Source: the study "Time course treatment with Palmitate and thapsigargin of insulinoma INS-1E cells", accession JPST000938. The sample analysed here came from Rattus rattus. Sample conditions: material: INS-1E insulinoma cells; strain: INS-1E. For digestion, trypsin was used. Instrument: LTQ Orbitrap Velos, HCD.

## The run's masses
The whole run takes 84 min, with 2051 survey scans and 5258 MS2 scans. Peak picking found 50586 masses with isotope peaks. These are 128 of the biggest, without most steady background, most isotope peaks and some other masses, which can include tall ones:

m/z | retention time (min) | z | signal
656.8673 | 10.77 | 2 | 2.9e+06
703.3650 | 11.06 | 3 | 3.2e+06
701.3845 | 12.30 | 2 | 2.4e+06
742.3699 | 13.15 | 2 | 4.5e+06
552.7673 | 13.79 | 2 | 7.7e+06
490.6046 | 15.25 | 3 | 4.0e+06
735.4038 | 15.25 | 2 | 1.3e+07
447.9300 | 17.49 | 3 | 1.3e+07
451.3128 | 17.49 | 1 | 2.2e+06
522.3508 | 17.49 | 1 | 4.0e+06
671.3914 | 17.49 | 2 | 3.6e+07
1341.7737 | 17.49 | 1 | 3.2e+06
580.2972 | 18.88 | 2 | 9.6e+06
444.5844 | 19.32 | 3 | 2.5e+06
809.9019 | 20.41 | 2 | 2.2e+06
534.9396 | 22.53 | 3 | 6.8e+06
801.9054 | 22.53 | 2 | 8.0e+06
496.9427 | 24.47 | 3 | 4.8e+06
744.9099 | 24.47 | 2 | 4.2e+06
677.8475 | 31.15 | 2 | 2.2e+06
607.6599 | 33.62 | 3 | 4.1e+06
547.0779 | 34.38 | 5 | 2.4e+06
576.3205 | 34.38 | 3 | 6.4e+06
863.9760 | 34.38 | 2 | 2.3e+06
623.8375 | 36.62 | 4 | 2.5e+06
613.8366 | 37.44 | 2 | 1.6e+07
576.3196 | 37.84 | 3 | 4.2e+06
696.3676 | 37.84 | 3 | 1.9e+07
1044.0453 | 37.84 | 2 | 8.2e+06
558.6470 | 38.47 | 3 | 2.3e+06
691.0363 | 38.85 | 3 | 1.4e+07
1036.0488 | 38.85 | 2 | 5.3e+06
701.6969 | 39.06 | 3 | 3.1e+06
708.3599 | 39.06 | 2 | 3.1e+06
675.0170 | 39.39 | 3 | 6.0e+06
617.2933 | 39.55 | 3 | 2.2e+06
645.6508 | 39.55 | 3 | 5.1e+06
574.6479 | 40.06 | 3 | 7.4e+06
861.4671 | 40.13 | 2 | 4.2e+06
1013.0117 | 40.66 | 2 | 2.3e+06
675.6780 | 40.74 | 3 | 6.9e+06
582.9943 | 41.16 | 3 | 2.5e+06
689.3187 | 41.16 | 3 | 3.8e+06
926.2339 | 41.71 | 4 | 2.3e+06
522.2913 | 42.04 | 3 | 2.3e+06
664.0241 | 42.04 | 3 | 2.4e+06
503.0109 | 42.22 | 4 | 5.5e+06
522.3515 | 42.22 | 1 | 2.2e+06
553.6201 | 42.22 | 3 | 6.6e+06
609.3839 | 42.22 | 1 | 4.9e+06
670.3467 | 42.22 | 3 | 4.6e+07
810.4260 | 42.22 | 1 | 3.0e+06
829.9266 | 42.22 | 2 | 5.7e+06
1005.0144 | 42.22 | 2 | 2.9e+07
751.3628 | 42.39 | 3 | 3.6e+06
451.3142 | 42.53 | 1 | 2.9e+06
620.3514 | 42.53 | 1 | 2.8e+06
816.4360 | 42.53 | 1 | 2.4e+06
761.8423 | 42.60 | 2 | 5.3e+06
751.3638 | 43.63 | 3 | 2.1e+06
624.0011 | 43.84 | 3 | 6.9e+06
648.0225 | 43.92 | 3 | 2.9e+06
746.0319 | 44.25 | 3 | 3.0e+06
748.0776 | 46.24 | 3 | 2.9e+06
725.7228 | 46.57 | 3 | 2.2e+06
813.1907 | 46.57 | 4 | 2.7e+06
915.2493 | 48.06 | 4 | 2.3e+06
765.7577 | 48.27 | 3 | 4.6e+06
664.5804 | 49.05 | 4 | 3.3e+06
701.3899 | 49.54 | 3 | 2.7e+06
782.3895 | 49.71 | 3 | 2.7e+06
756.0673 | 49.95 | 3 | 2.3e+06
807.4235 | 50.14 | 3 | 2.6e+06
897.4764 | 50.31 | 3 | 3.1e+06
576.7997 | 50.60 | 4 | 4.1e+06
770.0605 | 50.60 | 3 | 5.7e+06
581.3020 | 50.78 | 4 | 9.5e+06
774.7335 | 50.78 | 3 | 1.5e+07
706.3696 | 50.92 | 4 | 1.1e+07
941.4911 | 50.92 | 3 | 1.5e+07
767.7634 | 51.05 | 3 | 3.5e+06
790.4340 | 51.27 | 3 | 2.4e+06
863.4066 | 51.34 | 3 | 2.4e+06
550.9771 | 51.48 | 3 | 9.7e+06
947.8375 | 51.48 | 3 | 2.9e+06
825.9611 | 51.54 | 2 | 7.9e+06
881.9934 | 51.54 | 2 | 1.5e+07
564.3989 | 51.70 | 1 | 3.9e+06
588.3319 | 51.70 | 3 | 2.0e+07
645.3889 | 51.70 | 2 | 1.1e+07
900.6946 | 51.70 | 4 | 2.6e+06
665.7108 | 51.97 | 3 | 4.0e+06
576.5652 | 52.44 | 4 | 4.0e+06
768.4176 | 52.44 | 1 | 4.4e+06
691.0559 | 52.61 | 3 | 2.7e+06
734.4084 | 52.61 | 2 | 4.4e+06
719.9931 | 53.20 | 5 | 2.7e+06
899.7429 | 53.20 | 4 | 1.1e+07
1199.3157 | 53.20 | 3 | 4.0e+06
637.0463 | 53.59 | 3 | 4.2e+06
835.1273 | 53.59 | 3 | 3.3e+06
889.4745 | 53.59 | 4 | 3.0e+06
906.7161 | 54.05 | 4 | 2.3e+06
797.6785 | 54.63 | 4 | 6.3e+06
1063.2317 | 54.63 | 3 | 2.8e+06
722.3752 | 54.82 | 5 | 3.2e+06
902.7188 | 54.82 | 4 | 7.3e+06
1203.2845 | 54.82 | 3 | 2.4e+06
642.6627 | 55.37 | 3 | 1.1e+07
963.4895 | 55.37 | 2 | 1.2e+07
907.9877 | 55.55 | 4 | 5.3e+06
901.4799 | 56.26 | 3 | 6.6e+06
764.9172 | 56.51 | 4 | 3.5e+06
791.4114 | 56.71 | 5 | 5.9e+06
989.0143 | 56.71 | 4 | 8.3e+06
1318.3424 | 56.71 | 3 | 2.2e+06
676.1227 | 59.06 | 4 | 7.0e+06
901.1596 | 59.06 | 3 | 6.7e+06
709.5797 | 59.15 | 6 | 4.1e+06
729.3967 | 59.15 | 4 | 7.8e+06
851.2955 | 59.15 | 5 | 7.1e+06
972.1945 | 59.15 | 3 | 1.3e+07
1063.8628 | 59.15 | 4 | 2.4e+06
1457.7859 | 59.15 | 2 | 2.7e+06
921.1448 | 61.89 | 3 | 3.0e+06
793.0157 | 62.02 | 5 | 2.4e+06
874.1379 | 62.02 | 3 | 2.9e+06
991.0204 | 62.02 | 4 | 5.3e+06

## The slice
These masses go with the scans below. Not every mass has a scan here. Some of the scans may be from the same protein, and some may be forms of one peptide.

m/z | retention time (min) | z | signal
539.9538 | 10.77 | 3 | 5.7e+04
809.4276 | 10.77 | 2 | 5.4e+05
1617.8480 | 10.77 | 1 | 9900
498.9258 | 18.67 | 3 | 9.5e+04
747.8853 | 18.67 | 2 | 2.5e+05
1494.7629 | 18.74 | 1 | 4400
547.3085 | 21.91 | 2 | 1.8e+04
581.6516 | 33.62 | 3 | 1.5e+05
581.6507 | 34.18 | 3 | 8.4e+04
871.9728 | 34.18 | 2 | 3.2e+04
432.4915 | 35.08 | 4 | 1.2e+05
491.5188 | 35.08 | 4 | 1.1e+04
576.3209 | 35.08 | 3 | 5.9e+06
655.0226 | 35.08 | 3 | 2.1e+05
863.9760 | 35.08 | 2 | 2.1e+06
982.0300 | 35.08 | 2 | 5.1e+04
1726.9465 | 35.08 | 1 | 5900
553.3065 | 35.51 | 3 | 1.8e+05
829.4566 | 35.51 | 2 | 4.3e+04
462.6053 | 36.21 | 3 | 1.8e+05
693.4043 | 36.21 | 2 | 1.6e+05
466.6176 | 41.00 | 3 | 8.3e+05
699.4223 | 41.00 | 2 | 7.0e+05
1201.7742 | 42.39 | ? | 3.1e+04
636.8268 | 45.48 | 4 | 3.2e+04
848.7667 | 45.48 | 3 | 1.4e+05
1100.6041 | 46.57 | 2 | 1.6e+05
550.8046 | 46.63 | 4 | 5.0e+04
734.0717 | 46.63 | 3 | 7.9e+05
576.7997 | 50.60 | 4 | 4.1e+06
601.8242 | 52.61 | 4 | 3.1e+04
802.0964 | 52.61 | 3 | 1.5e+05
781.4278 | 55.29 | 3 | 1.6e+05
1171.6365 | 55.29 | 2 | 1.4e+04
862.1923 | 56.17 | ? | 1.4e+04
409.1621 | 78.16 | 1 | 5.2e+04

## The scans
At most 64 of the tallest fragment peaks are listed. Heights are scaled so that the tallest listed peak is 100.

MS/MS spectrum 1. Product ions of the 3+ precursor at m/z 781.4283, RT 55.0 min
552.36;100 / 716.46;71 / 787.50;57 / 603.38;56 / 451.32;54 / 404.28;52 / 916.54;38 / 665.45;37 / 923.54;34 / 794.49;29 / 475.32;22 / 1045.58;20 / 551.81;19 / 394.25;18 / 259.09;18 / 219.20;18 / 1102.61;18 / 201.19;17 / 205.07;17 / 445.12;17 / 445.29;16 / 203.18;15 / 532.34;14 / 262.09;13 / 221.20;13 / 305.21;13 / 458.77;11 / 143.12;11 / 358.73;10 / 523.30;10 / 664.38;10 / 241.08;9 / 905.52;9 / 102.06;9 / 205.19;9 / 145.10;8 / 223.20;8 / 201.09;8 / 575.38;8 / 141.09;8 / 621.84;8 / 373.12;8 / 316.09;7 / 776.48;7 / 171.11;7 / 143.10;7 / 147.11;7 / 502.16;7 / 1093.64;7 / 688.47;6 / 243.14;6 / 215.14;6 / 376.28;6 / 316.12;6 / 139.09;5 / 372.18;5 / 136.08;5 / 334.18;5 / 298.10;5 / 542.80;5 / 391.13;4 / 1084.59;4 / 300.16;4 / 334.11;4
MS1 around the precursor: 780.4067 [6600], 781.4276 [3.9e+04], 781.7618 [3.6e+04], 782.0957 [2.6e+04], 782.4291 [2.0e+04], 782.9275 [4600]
Rank 1: (+304.21)-VAGALAEEGM(+15.99)GLEEITK(+304.21) (confidence 0.99)
Source protein: Triokinase/FMN cyclase (Tkfc, Q4KLZ6, Rattus norvegicus)
Assigned peaks:
102.06,E immonium
143.12,internal-GL-CO
171.11,internal-GL
201.09,internal-AE
205.07,internal-GM(+15.99)
215.14,internal-IT
241.08,internal-EE-H2O
243.14,internal-LE
259.09,internal-EE
262.09,internal-GM(+15.99)G
300.16,internal-GLE
305.21,whole tag
316.09,internal-EGM(+15.99)-H2O
334.11,internal-EGM(+15.99)
372.18,internal-LEE
376.28,a1
391.13,internal-EGM(+15.99)G
404.28,b1
451.32,y1
475.32,b2
532.34,b3
552.36,y2
575.38,a4
603.38,b4
665.45,y3
688.47,a5
716.46,b5
776.48,y4-H2O
787.50,b6
794.49,y4
905.52,y5-H2O
916.54,b7
923.54,y5
1045.58,b8
1084.59,b9-H2O
1093.64,y7
1102.61,b9

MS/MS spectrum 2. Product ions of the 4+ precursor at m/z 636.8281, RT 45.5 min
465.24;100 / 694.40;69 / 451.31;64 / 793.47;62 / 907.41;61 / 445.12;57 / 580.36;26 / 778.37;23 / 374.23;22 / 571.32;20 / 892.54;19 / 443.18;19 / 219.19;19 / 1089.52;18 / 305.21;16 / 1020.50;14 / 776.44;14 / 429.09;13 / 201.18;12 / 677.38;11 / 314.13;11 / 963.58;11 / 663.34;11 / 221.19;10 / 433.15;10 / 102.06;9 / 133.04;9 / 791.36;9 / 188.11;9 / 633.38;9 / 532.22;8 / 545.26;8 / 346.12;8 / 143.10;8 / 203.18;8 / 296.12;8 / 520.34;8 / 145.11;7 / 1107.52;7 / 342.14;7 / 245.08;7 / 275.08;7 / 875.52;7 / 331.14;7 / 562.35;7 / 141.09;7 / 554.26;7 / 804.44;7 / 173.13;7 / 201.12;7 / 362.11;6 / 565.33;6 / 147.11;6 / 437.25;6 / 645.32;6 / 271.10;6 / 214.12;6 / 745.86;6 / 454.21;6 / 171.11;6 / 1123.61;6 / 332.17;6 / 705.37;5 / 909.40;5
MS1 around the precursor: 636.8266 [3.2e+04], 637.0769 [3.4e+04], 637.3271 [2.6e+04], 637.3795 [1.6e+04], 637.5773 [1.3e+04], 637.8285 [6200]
Rank 1: (+304.21)-C(+57.02)PTDELSLSNC(+57.02)AVVNEK(+304.21) (confidence 0.99)
Source protein: Vesicle-fusing ATPase (Nsf, Q9QUL6, Rattus norvegicus)
Assigned peaks:
102.06,E immonium
133.04,C(cam) immonium
171.11,internal-AV
173.13,internal-LS-CO
201.12,internal-LS
214.12,internal-VN
245.08,internal-DE
275.08,internal-NC(+57.02)
296.12,internal-PTD-H2O
305.21,whole tag
314.13,internal-PTD
331.14,internal-C(+57.02)AV
346.12,internal-TDE
362.11,internal-SNC(+57.02)
433.15,internal-SNC(+57.02)A
437.25,a1
443.18,internal-PTDE
451.31,y1
465.24,b1
562.35,y2-H2O
580.36,y2
663.34,b3
677.38,y3-NH3
694.40,y3
776.44,y4-NH3
778.37,b4
793.47,y4
875.52,y5-NH3
892.54,y5
907.41,b5
963.58,y6
1020.50,b6
1089.52,b7-H2O
1107.52,b7
1123.61,y7

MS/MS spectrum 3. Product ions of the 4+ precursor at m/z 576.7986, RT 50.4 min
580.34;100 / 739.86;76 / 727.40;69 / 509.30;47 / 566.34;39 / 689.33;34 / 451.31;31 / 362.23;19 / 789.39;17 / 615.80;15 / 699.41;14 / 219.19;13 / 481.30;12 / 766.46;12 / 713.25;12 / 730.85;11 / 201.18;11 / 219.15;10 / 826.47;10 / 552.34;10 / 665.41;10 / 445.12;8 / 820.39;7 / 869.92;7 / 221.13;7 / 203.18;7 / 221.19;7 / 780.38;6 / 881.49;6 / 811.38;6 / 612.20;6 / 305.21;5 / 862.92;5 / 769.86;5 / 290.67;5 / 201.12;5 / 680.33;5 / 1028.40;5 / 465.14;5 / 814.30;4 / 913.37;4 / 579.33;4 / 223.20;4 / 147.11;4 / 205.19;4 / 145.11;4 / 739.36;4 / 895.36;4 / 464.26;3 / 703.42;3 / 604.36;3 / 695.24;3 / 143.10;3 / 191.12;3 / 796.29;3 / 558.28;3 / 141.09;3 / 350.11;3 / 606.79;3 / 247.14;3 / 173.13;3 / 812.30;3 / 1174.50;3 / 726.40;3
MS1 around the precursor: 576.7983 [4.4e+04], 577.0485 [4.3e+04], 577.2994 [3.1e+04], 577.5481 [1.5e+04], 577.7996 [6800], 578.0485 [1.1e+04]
Rank 1: (+304.21)-GFAFVTFDD(-18.01)HDTVDK(+304.21) (confidence 0.65); or (+304.21)-GFAFVTFD(-18.01)DHDTVDK(+304.21) (confidence 0.15); or (+304.21)-GFAFVTFDDHD(-18.01)TVDK(+304.21) (confidence 0.05)
The fragments leave the site open.
Source protein: Heterogeneous nuclear ribonucleoprotein A3-like (LOC120096281, A0ABK0LMP4, Rattus norvegicus)
Assigned peaks (best match):
173.13,internal-VT-CO
201.12,internal-VT
219.15,internal-FV-CO
247.14,internal-FV
305.21,whole tag
350.11,internal-DD(-18.01)H
362.23,b1
451.31,y1
465.14,internal-DD(-18.01)HD
481.30,a2
509.30,b2
552.34,a3
558.28,y7²⁺
566.34,y2
580.34,b3
606.79,y8-H2O²⁺
615.80,y8²⁺
665.41,y3
680.33,y9-H2O²⁺
689.33,y9²⁺
699.41,a4
727.40,b4
730.85,y10-H2O²⁺
739.86,y10²⁺
766.46,y4
769.86,b11²⁺
780.38,y11-H2O²⁺
789.39,y11²⁺
811.38,b12-H2O²⁺
820.39,b12²⁺
826.47,b5
862.92,y12²⁺
869.92,b13²⁺
881.49,y5

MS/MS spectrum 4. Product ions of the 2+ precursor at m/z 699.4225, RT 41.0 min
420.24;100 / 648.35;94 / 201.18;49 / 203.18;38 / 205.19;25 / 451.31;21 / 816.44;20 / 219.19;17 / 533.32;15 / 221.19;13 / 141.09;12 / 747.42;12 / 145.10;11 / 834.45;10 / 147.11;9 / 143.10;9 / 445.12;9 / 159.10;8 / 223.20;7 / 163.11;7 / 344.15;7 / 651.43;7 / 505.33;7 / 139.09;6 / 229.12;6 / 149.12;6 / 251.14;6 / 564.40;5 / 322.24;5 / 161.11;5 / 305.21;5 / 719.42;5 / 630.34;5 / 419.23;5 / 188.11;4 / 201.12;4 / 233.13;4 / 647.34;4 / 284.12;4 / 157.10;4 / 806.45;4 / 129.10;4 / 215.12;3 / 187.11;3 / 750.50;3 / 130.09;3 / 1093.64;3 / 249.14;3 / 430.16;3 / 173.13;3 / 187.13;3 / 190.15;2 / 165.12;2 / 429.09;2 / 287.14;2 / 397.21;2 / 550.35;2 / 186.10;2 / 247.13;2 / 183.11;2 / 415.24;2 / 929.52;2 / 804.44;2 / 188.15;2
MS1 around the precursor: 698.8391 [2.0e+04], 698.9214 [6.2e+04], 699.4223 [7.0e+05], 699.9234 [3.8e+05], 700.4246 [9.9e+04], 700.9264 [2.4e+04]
Rank 1: (+304.21)-DLDVSIK(+304.21) (confidence 0.99)
Source protein: AP-1 complex subunit gamma (Ap1g1, A0A8I5Y697, Rattus norvegicus)
Assigned peaks:
173.13,internal-SI-CO
183.11,internal-SI-H2O
187.11,internal-VS
201.12,internal-SI
229.12,internal-LD
305.21,whole tag
420.24,b1
451.31,y1
505.33,a2
533.32,b2
564.40,y2
630.34,b3-H2O
648.35,b3
651.43,y3
719.42,a4
747.42,b4
750.50,y4
806.45,a5
816.44,b5-H2O
834.45,b5
929.52,b6-H2O

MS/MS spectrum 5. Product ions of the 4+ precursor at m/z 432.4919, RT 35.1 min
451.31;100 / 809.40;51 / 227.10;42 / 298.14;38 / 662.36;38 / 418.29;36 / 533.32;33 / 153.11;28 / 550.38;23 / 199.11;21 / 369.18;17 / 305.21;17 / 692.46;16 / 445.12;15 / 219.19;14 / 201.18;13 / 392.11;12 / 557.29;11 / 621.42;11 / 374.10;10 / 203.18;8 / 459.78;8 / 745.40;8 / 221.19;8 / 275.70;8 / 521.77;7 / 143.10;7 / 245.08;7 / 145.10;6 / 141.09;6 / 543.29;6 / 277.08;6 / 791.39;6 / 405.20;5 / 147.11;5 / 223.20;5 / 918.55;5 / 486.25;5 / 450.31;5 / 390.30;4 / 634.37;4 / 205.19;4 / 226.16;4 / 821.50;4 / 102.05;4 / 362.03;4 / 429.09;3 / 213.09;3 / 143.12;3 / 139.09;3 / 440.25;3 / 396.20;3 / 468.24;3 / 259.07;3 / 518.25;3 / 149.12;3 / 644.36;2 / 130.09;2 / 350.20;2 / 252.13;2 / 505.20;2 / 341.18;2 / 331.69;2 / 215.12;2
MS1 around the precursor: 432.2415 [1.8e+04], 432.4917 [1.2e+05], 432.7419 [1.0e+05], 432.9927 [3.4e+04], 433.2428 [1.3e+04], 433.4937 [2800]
Rank 1: (+304.21)-IDEM(+15.99)PEAAVK(+304.21) (confidence 0.99)
Source protein: Hepatoma-derived growth factor (Hdgf, Q8VHK7, Rattus norvegicus)
Assigned peaks:
102.05,E immonium
199.11,internal-PE-CO
226.16,y1²⁺
227.10,internal-PE
245.08,internal-DE
259.07,internal-EM(+15.99)-H2O
275.70,y2²⁺
277.08,internal-EM(+15.99)
298.14,internal-PEA
305.21,whole tag
369.18,internal-PEAA
374.10,internal-DEM(+15.99)-H2O
390.30,a1
392.11,internal-DEM(+15.99)
418.29,b1
451.31,y1
459.78,y6²⁺
468.24,internal-PEAAV
533.32,b2
550.38,y2
621.42,y3
634.37,a3
644.36,b3-H2O
662.36,b3
692.46,y4
745.40,b4-CH4SO
791.39,b4-H2O
809.40,b4
821.50,y5
918.55,y6

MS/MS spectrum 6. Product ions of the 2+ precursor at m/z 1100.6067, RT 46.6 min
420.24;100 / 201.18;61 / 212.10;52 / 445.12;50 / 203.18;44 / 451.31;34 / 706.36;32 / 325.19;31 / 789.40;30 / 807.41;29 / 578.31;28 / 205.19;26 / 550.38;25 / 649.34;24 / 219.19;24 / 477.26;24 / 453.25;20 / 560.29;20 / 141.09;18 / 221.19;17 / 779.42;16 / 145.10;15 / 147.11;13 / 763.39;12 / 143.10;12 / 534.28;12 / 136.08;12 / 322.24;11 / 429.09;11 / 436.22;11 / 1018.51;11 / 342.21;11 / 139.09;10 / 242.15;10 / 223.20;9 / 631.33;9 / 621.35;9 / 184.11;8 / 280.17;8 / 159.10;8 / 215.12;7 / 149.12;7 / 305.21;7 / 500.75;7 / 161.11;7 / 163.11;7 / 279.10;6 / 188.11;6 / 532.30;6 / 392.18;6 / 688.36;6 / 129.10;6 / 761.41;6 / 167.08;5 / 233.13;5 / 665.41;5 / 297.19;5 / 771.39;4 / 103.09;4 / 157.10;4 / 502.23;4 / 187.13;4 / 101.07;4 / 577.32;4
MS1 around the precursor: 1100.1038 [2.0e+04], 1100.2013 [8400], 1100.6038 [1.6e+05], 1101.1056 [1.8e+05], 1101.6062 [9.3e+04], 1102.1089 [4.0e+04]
Rank 1: (+304.21)-DGTAGTPNLQLYDVK(+304.21) (confidence 0.99)
Source protein: Eukaryotic translation initiation factor 2A (Eif2a, A0A8I6GH40, Rattus norvegicus)
Assigned peaks:
101.07,Q immonium
136.08,Y immonium
305.21,whole tag
325.19,internal-PNL
392.18,internal-LYD
420.24,b1
451.31,y1
453.25,internal-PNLQ
477.26,b2
550.38,y2
560.29,b3-H2O
578.31,b3
621.35,a4
631.33,b4-H2O
649.34,b4
665.41,y3
688.36,b5-H2O
706.36,b5
779.42,a6
789.40,b6-H2O
807.41,b6
1018.51,b8

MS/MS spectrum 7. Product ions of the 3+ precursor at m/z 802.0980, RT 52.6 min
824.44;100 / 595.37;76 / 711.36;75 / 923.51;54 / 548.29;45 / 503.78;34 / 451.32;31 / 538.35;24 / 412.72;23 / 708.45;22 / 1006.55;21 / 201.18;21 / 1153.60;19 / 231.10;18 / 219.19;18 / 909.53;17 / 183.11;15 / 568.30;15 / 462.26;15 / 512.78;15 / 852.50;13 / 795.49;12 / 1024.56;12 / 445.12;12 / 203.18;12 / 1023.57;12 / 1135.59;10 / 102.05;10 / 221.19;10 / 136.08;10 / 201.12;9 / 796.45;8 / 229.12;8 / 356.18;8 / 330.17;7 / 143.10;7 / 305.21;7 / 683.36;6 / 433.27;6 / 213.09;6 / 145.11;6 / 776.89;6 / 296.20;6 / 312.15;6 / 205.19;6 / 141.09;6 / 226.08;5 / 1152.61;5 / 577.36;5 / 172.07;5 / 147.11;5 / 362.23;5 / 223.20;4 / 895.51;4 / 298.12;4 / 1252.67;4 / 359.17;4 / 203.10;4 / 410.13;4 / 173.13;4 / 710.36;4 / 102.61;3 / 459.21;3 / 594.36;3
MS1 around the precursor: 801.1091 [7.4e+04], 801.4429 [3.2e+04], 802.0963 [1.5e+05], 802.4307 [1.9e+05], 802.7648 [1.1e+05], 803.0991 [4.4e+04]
Rank 1: (+304.21)-GADYLVTEVENGGSLGSK(+304.21) (confidence 0.99)
Source protein: Pyruvate kinase PKM (Pkm, P11980, Rattus norvegicus)
Assigned peaks:
102.05,E immonium
136.08,Y immonium
172.07,internal-NG
173.13,internal-VT-CO
183.11,internal-VT-H2O
201.12,internal-VT
203.10,internal-TE-CO
213.09,internal-TE-H2O
229.12,internal-EV
231.10,internal-TE
305.21,whole tag
312.15,internal-VTE-H2O
330.17,internal-VTE
362.23,b1
433.27,b2
451.32,y1
459.21,internal-TEVE
503.78,y8-NH3²⁺
538.35,y2
548.29,b3
568.30,y9-NH3²⁺
577.36,y3-H2O
595.37,y3
683.36,a4
708.45,y4
711.36,b4
795.49,y5
796.45,a5
824.44,b5
852.50,y6
895.51,a6
909.53,y7
923.51,b6
1006.55,b7-H2O
1023.57,y8
1024.56,b7
1135.59,b8-H2O
1152.61,y9
1153.60,b8
1252.67,b9

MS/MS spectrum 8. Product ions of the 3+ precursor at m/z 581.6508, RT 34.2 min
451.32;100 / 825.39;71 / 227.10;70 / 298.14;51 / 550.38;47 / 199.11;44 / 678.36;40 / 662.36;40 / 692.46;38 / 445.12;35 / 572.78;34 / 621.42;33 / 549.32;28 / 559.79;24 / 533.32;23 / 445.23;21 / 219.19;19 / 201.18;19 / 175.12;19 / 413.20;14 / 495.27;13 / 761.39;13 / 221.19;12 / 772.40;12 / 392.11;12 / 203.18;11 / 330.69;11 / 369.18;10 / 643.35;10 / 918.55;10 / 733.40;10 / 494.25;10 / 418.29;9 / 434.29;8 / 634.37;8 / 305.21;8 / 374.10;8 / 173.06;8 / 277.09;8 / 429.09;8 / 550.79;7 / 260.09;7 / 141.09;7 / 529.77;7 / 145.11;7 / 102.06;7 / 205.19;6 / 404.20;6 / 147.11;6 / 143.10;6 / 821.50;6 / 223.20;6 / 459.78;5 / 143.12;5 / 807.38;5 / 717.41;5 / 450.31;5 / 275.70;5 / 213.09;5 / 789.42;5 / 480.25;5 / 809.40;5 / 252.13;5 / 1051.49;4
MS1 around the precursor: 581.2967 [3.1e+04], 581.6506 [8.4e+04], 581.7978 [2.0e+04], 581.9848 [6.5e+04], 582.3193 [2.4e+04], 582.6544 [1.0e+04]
Compared with scan 5, this peptide measures about 15.99 Da heavier. Shared peaks include that scan's y1, y2, y2²⁺, y3, y4, y5, y6 and y6²⁺. Moved by the same mass: scan 5's b4 to 825.39.
Rank 1: (+304.21)-IDEM(+31.99)PEAAVK(+304.21) (confidence 0.90)
Source protein: Hepatoma-derived growth factor (Hdgf, Q8VHK7, Rattus norvegicus)
Assigned peaks:
102.06,E immonium
275.70,y2²⁺
298.14,internal-PEA
305.21,whole tag
369.18,internal-PEAA
418.29,b1
434.29,y1-NH3
451.32,y1
459.78,y6²⁺
533.32,b2
550.38,y2
621.42,y3
634.37,a3
662.36,b3
692.46,y4
807.38,b4-H2O
821.50,y5
825.39,b4
918.55,y6
1051.49,b6

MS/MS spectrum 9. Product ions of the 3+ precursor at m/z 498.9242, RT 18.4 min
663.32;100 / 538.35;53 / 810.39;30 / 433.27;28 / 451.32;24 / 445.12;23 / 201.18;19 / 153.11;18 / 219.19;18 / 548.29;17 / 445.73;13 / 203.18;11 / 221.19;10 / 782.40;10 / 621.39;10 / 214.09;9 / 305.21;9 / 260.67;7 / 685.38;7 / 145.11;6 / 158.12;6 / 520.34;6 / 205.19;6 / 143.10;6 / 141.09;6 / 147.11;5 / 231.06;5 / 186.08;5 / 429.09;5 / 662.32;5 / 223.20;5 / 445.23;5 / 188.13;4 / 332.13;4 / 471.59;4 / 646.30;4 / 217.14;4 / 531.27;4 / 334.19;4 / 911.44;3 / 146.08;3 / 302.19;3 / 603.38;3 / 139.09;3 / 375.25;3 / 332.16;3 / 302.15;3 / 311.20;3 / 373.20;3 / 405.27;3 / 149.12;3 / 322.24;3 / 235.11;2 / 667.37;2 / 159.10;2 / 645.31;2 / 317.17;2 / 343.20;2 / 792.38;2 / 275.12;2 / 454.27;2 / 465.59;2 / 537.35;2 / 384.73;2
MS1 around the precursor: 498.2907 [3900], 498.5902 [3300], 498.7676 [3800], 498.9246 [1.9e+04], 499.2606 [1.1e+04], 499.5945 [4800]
Rank 1: (+304.21)-QDDFM(+15.99)SK(+304.21) (confidence 0.90)
Source protein: Testis expressed 2 (Tex2, G3V9L1, Rattus norvegicus)
Assigned peaks:
231.06,internal-DD
260.67,y2-H2O²⁺
305.21,whole tag
311.20,y3-CH4SO²⁺
334.19,y3-H2O²⁺
343.20,y3²⁺
405.27,a1
433.27,b1
451.32,y1
520.34,y2-H2O
531.27,b2-NH3
538.35,y2
548.29,b2
621.39,y3-CH4SO
645.31,b3-H2O
646.30,b3-NH3
663.32,b3
667.37,y3-H2O
685.38,y3
782.40,a4
792.38,b4-H2O
810.39,b4

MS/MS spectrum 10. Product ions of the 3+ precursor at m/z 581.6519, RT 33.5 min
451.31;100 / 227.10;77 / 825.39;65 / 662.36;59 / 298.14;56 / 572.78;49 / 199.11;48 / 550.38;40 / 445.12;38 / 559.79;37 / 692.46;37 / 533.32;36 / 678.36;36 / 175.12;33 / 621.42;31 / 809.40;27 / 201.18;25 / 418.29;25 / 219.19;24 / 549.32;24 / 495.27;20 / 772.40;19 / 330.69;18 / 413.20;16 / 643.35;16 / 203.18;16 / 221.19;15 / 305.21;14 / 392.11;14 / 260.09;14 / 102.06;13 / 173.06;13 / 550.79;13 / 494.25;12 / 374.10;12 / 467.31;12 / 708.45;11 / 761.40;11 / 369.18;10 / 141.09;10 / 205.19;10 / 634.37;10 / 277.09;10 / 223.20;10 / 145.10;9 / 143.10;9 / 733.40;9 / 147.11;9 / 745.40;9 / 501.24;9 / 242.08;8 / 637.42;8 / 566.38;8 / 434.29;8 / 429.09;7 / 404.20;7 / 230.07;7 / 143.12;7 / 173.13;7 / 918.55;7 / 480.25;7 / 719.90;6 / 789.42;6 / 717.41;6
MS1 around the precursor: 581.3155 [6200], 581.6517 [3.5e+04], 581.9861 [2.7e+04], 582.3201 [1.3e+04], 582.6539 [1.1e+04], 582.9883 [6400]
The same precursor as scan 8. Shared peaks include that scan's b2, b3, b4, y1, y2, y3, y4 and y6.
Rank 1: (+304.21)-IDEM(+31.99)PEAAVK(+304.21) (confidence 0.90)
Source protein: Hepatoma-derived growth factor (Hdgf, Q8VHK7, Rattus norvegicus)
Assigned peaks:
102.06,E immonium
298.14,internal-PEA
305.21,whole tag
369.18,internal-PEAA
418.29,b1
434.29,y1-NH3
451.31,y1
533.32,b2
550.38,y2
621.42,y3
634.37,a3
662.36,b3
692.46,y4
825.39,b4
918.55,y6

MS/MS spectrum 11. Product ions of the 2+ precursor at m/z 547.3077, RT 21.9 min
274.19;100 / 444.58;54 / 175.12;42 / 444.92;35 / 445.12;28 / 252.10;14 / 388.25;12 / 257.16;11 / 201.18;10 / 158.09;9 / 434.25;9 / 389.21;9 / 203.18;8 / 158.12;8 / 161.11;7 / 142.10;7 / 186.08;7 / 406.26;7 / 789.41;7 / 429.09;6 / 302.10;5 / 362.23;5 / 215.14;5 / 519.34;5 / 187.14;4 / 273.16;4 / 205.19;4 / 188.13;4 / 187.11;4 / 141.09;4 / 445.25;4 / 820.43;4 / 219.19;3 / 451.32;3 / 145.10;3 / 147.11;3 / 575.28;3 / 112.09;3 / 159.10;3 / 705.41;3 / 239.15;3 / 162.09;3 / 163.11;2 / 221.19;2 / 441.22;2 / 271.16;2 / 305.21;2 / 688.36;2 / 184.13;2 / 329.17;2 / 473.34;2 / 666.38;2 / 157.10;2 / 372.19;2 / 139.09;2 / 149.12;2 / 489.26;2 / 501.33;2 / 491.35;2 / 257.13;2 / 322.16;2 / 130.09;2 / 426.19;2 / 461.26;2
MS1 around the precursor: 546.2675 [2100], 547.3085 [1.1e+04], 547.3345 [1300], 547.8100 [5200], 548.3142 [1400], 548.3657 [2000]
Rank 1: (+304.21)-TLADDVR (confidence 0.99)
Source protein: Diaphanous-related formin 2 (Diaph2, A0A8I5ZUN2, Rattus norvegicus)
Assigned peaks:
112.09,R-NH3 immonium
158.09,y1-NH3
175.12,y1
257.16,y2-NH3
274.19,y2
302.10,internal-ADD
305.21,whole tag
372.19,y3-NH3
389.21,y3
406.26,b1
491.35,a2
501.33,b2-H2O
519.34,b2
575.28,y5
688.36,y6
705.41,b4
820.43,b5

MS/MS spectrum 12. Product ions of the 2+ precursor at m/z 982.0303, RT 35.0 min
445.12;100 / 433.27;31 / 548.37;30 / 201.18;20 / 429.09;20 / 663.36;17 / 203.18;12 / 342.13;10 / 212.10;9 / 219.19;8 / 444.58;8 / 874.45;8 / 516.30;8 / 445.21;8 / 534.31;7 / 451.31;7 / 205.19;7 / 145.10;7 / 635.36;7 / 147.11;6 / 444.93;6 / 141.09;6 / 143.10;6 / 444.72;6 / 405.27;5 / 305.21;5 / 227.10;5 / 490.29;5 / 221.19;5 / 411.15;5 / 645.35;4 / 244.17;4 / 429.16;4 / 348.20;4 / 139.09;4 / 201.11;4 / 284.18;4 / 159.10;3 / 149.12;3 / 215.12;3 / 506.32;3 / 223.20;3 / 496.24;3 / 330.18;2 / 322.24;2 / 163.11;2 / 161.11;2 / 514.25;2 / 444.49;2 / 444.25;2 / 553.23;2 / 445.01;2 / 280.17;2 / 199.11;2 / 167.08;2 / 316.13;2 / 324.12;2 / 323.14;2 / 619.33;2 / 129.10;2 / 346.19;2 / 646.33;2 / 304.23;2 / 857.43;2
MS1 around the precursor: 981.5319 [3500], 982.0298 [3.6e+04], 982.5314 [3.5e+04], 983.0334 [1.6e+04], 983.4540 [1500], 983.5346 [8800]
Rank 1: (+304.21)-QTEPNPEDSLPK(+304.21) (confidence 0.99)
Source protein: Protein VAC14 homolog (Vac14, Q80W92, Rattus norvegicus)
Assigned peaks:
305.21,whole tag
324.12,internal-PED-H2O
342.13,internal-PED
405.27,a1
429.16,internal-PEDS
433.27,b1
451.31,y1
506.32,a2
516.30,b2-H2O
534.31,b2
548.37,y2
553.23,internal-PNPED
635.36,a3
645.35,b3-H2O
646.33,b3-NH3
663.36,b3
857.43,b5-NH3
874.45,b5

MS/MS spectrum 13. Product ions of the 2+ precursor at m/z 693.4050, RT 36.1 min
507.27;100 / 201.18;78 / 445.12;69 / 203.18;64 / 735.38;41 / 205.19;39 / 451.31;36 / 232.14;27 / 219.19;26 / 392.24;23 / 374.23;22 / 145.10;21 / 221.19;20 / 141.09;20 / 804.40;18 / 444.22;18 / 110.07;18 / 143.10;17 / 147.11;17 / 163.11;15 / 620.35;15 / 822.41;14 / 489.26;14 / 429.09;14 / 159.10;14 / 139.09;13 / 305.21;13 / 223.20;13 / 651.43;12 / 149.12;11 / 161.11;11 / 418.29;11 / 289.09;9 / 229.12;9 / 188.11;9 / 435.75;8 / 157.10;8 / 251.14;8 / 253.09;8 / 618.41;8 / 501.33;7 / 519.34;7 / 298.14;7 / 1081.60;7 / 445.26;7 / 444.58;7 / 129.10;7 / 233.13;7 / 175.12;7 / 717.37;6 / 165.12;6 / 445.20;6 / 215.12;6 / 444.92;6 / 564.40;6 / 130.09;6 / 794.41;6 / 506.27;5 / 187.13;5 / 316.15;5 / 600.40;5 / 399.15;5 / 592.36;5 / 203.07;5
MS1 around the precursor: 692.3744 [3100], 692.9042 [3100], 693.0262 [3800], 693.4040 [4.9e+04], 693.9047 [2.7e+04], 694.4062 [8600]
Rank 1: (+304.21)-SDLDSLK(+304.21) (confidence 0.99)
Source protein: Triokinase/FMN cyclase (Tkfc, Q4KLZ6, Rattus norvegicus)
Assigned peaks:
298.14,internal-LDS-H2O
305.21,whole tag
316.15,internal-LDS
392.24,b1
451.31,y1
489.26,b2-H2O
507.27,b2
564.40,y2
592.36,a3
620.35,b3
651.43,y3
717.37,b4-H2O
735.38,b4
794.41,a5
804.40,b5-H2O
822.41,b5

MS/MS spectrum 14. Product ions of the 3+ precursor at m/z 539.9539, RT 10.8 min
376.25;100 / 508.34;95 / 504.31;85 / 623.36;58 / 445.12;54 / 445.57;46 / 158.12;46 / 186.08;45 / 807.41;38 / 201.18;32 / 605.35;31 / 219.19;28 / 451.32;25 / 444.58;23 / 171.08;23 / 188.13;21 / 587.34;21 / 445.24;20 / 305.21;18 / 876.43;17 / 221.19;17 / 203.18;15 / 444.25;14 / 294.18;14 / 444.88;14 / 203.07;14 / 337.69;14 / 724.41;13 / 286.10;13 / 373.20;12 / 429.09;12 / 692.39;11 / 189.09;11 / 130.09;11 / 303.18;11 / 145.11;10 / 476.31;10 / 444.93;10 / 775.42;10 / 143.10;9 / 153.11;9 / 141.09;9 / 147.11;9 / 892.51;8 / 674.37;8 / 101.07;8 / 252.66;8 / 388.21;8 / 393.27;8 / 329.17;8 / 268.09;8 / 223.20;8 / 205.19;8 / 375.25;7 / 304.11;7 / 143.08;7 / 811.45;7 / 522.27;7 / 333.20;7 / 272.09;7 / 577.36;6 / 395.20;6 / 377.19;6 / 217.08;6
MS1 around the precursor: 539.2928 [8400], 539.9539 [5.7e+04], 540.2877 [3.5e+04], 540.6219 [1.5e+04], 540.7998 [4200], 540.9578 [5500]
Rank 1: (+304.21)-AQTSDSTDGK(+304.21) (confidence 0.99)
Source protein: Biorientation of chromosomes in cell division 1-like 1 (Bod1l1, M0RC54, Rattus norvegicus)
Assigned peaks:
101.07,Q immonium
171.08,internal-TS-H2O
189.09,internal-TS
203.07,internal-SD
217.08,internal-TD
286.10,internal-TSD-H2O
303.18,y3-H2O²⁺
304.11,internal-TSD
305.21,whole tag
376.25,b1
451.32,y1
476.31,a2
504.31,b2
508.34,y2
577.36,a3
587.34,b3-H2O
605.35,b3
623.36,y3
674.37,b4-H2O
692.39,b4
724.41,y4
807.41,b5
811.45,y5
876.43,b6-H2O

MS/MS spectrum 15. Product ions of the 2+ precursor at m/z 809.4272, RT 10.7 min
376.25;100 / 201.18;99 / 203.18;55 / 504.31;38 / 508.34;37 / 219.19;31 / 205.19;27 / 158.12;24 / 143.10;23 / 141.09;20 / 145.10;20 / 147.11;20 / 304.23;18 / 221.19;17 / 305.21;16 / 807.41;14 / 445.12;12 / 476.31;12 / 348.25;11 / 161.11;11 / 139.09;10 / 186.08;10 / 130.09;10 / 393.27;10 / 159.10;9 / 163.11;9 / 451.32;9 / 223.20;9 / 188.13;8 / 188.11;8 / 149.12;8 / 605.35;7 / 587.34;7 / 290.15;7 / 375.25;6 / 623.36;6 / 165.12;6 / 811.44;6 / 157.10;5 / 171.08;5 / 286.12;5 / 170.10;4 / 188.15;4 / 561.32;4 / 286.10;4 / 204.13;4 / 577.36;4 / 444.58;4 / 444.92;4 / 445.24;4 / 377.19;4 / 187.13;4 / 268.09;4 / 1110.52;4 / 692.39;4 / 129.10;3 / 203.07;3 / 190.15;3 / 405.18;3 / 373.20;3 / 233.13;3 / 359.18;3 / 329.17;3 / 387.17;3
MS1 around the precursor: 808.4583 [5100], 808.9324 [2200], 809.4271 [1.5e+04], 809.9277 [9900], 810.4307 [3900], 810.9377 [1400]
Same neutral mass as scan 14, in a different charge state and at about the same time. The peaks in common include that scan's b2, b3, b4, b5, y1, y2, y3 and y5.
Rank 1: (+304.21)-AQTSDSTDGK(+304.21) (confidence 0.99)
Source protein: Biorientation of chromosomes in cell division 1-like 1 (Bod1l1, M0RC54, Rattus norvegicus)
Assigned peaks:
305.21,whole tag
348.25,a1
376.25,b1
451.32,y1
476.31,a2
504.31,b2
508.34,y2
577.36,a3
587.34,b3-H2O
605.35,b3
623.36,y3
692.39,b4
807.41,b5
811.44,y5
1110.52,b8

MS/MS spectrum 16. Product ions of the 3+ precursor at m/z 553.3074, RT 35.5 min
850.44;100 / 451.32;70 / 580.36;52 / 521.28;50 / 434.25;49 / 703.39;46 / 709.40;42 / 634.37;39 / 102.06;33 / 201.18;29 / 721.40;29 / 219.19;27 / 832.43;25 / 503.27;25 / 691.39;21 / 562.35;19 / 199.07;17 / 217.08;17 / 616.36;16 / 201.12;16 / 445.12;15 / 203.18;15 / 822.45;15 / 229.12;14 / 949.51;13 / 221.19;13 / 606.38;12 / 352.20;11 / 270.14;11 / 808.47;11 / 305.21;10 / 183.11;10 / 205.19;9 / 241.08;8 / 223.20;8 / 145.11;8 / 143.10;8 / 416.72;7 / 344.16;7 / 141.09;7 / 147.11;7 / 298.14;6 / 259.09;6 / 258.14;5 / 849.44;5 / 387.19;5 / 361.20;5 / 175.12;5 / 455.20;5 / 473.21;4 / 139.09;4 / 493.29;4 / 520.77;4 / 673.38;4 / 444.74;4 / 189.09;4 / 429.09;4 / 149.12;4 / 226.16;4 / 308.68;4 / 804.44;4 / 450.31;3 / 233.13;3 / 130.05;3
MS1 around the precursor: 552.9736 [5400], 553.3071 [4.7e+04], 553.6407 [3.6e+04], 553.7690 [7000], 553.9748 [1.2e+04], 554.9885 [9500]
Rank 1: (+304.21)-ESLSEVEEK(+304.21) (confidence 0.99)
Source protein: Leucine-rich repeat flightless-interacting protein 2 (Lrrfip2, A0A8I5ZQP7, Rattus norvegicus)
Assigned peaks:
102.06,E immonium
183.11,internal-SL-H2O
189.09,internal-SE-CO
199.07,internal-SE-H2O
201.12,internal-SL
217.08,internal-SE
226.16,y1²⁺
229.12,internal-EV
241.08,internal-EE-H2O
259.09,internal-EE
305.21,whole tag
434.25,b1
451.32,y1
493.29,a2
503.27,b2-H2O
521.28,b2
562.35,y2-H2O
580.36,y2
606.38,a3
616.36,b3-H2O
634.37,b3
691.39,y3-H2O
703.39,b4-H2O
709.40,y3
721.40,b4
808.47,y4
822.45,a5
832.43,b5-H2O
850.44,b5
949.51,b6

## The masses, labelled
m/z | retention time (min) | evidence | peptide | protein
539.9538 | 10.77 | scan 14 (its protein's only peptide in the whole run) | (+304.21)-AQTSDSTDGK(+304.21) | Bod1l1 (rests on one peptide)
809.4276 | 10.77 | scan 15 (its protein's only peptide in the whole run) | (+304.21)-AQTSDSTDGK(+304.21) | Bod1l1 (rests on one peptide)
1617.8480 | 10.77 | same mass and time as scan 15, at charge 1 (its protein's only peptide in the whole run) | (+304.21)-AQTSDSTDGK(+304.21) | Bod1l1 (rests on one peptide)
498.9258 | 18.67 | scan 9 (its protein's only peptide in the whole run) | (+304.21)-QDDFM(+15.99)SK(+304.21) | Tex2 (rests on one peptide)
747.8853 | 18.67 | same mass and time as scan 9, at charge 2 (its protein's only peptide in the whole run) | (+304.21)-QDDFM(+15.99)SK(+304.21) | Tex2 (rests on one peptide)
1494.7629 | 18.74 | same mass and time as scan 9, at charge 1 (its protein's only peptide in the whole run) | (+304.21)-QDDFM(+15.99)SK(+304.21) | Tex2 (rests on one peptide)
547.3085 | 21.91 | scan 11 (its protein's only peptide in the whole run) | (+304.21)-TLADDVR | Diaph2 (rests on one peptide)
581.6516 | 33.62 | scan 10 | (+304.21)-IDEM(+31.99)PEAAVK(+304.21) | Hdgf
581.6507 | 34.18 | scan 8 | (+304.21)-IDEM(+31.99)PEAAVK(+304.21) | Hdgf
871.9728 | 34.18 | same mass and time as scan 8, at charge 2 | (+304.21)-IDEM(+31.99)PEAAVK(+304.21) | Hdgf
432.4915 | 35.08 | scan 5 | (+304.21)-IDEM(+15.99)PEAAVK(+304.21) | Hdgf
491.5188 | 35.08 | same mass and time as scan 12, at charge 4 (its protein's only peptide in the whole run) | (+304.21)-QTEPNPEDSLPK(+304.21) | Vac14 (rests on one peptide)
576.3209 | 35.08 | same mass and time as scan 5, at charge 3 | (+304.21)-IDEM(+15.99)PEAAVK(+304.21) | Hdgf
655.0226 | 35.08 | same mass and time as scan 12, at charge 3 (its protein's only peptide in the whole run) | (+304.21)-QTEPNPEDSLPK(+304.21) | Vac14 (rests on one peptide)
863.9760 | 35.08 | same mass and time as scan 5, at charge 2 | (+304.21)-IDEM(+15.99)PEAAVK(+304.21) | Hdgf
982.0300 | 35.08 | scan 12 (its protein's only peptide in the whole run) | (+304.21)-QTEPNPEDSLPK(+304.21) | Vac14 (rests on one peptide)
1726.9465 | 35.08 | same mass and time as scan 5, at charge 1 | (+304.21)-IDEM(+15.99)PEAAVK(+304.21) | Hdgf
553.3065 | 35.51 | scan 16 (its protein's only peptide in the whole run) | (+304.21)-ESLSEVEEK(+304.21) | Lrrfip2 (rests on one peptide)
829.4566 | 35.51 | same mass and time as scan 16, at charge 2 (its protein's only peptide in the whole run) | (+304.21)-ESLSEVEEK(+304.21) | Lrrfip2 (rests on one peptide)
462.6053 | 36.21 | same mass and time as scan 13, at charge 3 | (+304.21)-SDLDSLK(+304.21) | Tkfc
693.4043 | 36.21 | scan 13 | (+304.21)-SDLDSLK(+304.21) | Tkfc
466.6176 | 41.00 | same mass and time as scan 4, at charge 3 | (+304.21)-DLDVSIK(+304.21) | Ap1g1
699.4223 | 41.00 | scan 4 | (+304.21)-DLDVSIK(+304.21) | Ap1g1
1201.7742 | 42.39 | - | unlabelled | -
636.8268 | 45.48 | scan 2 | (+304.21)-C(+57.02)PTDELSLSNC(+57.02)AVVNEK(+304.21) | Nsf
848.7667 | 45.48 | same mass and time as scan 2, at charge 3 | (+304.21)-C(+57.02)PTDELSLSNC(+57.02)AVVNEK(+304.21) | Nsf
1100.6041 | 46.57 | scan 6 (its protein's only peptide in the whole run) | (+304.21)-DGTAGTPNLQLYDVK(+304.21) | Eif2a (rests on one peptide)
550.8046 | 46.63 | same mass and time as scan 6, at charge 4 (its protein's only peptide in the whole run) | (+304.21)-DGTAGTPNLQLYDVK(+304.21) | Eif2a (rests on one peptide)
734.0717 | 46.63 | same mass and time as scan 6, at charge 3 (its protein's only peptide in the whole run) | (+304.21)-DGTAGTPNLQLYDVK(+304.21) | Eif2a (rests on one peptide)
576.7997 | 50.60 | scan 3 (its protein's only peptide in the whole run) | (+304.21)-GFAFVTFDD(-18.01)HDTVDK(+304.21) (site uncertain) | Heterogeneous nuclear ribonucleoprotein A3-like (A0ABK0LMP4) (rests on one peptide)
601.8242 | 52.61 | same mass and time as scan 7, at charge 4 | (+304.21)-GADYLVTEVENGGSLGSK(+304.21) | Pkm
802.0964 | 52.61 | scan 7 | (+304.21)-GADYLVTEVENGGSLGSK(+304.21) | Pkm
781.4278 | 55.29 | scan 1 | (+304.21)-VAGALAEEGM(+15.99)GLEEITK(+304.21) | Tkfc
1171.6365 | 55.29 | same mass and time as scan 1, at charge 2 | (+304.21)-VAGALAEEGM(+15.99)GLEEITK(+304.21) | Tkfc
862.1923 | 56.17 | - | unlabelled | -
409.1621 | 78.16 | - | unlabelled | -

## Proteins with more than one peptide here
- Scans 1 and 13: 2 peptides of Triokinase/FMN cyclase (Tkfc, Q4KLZ6, Rattus norvegicus). These scans cover residues 40-46 and 163-179 of its 578 residues.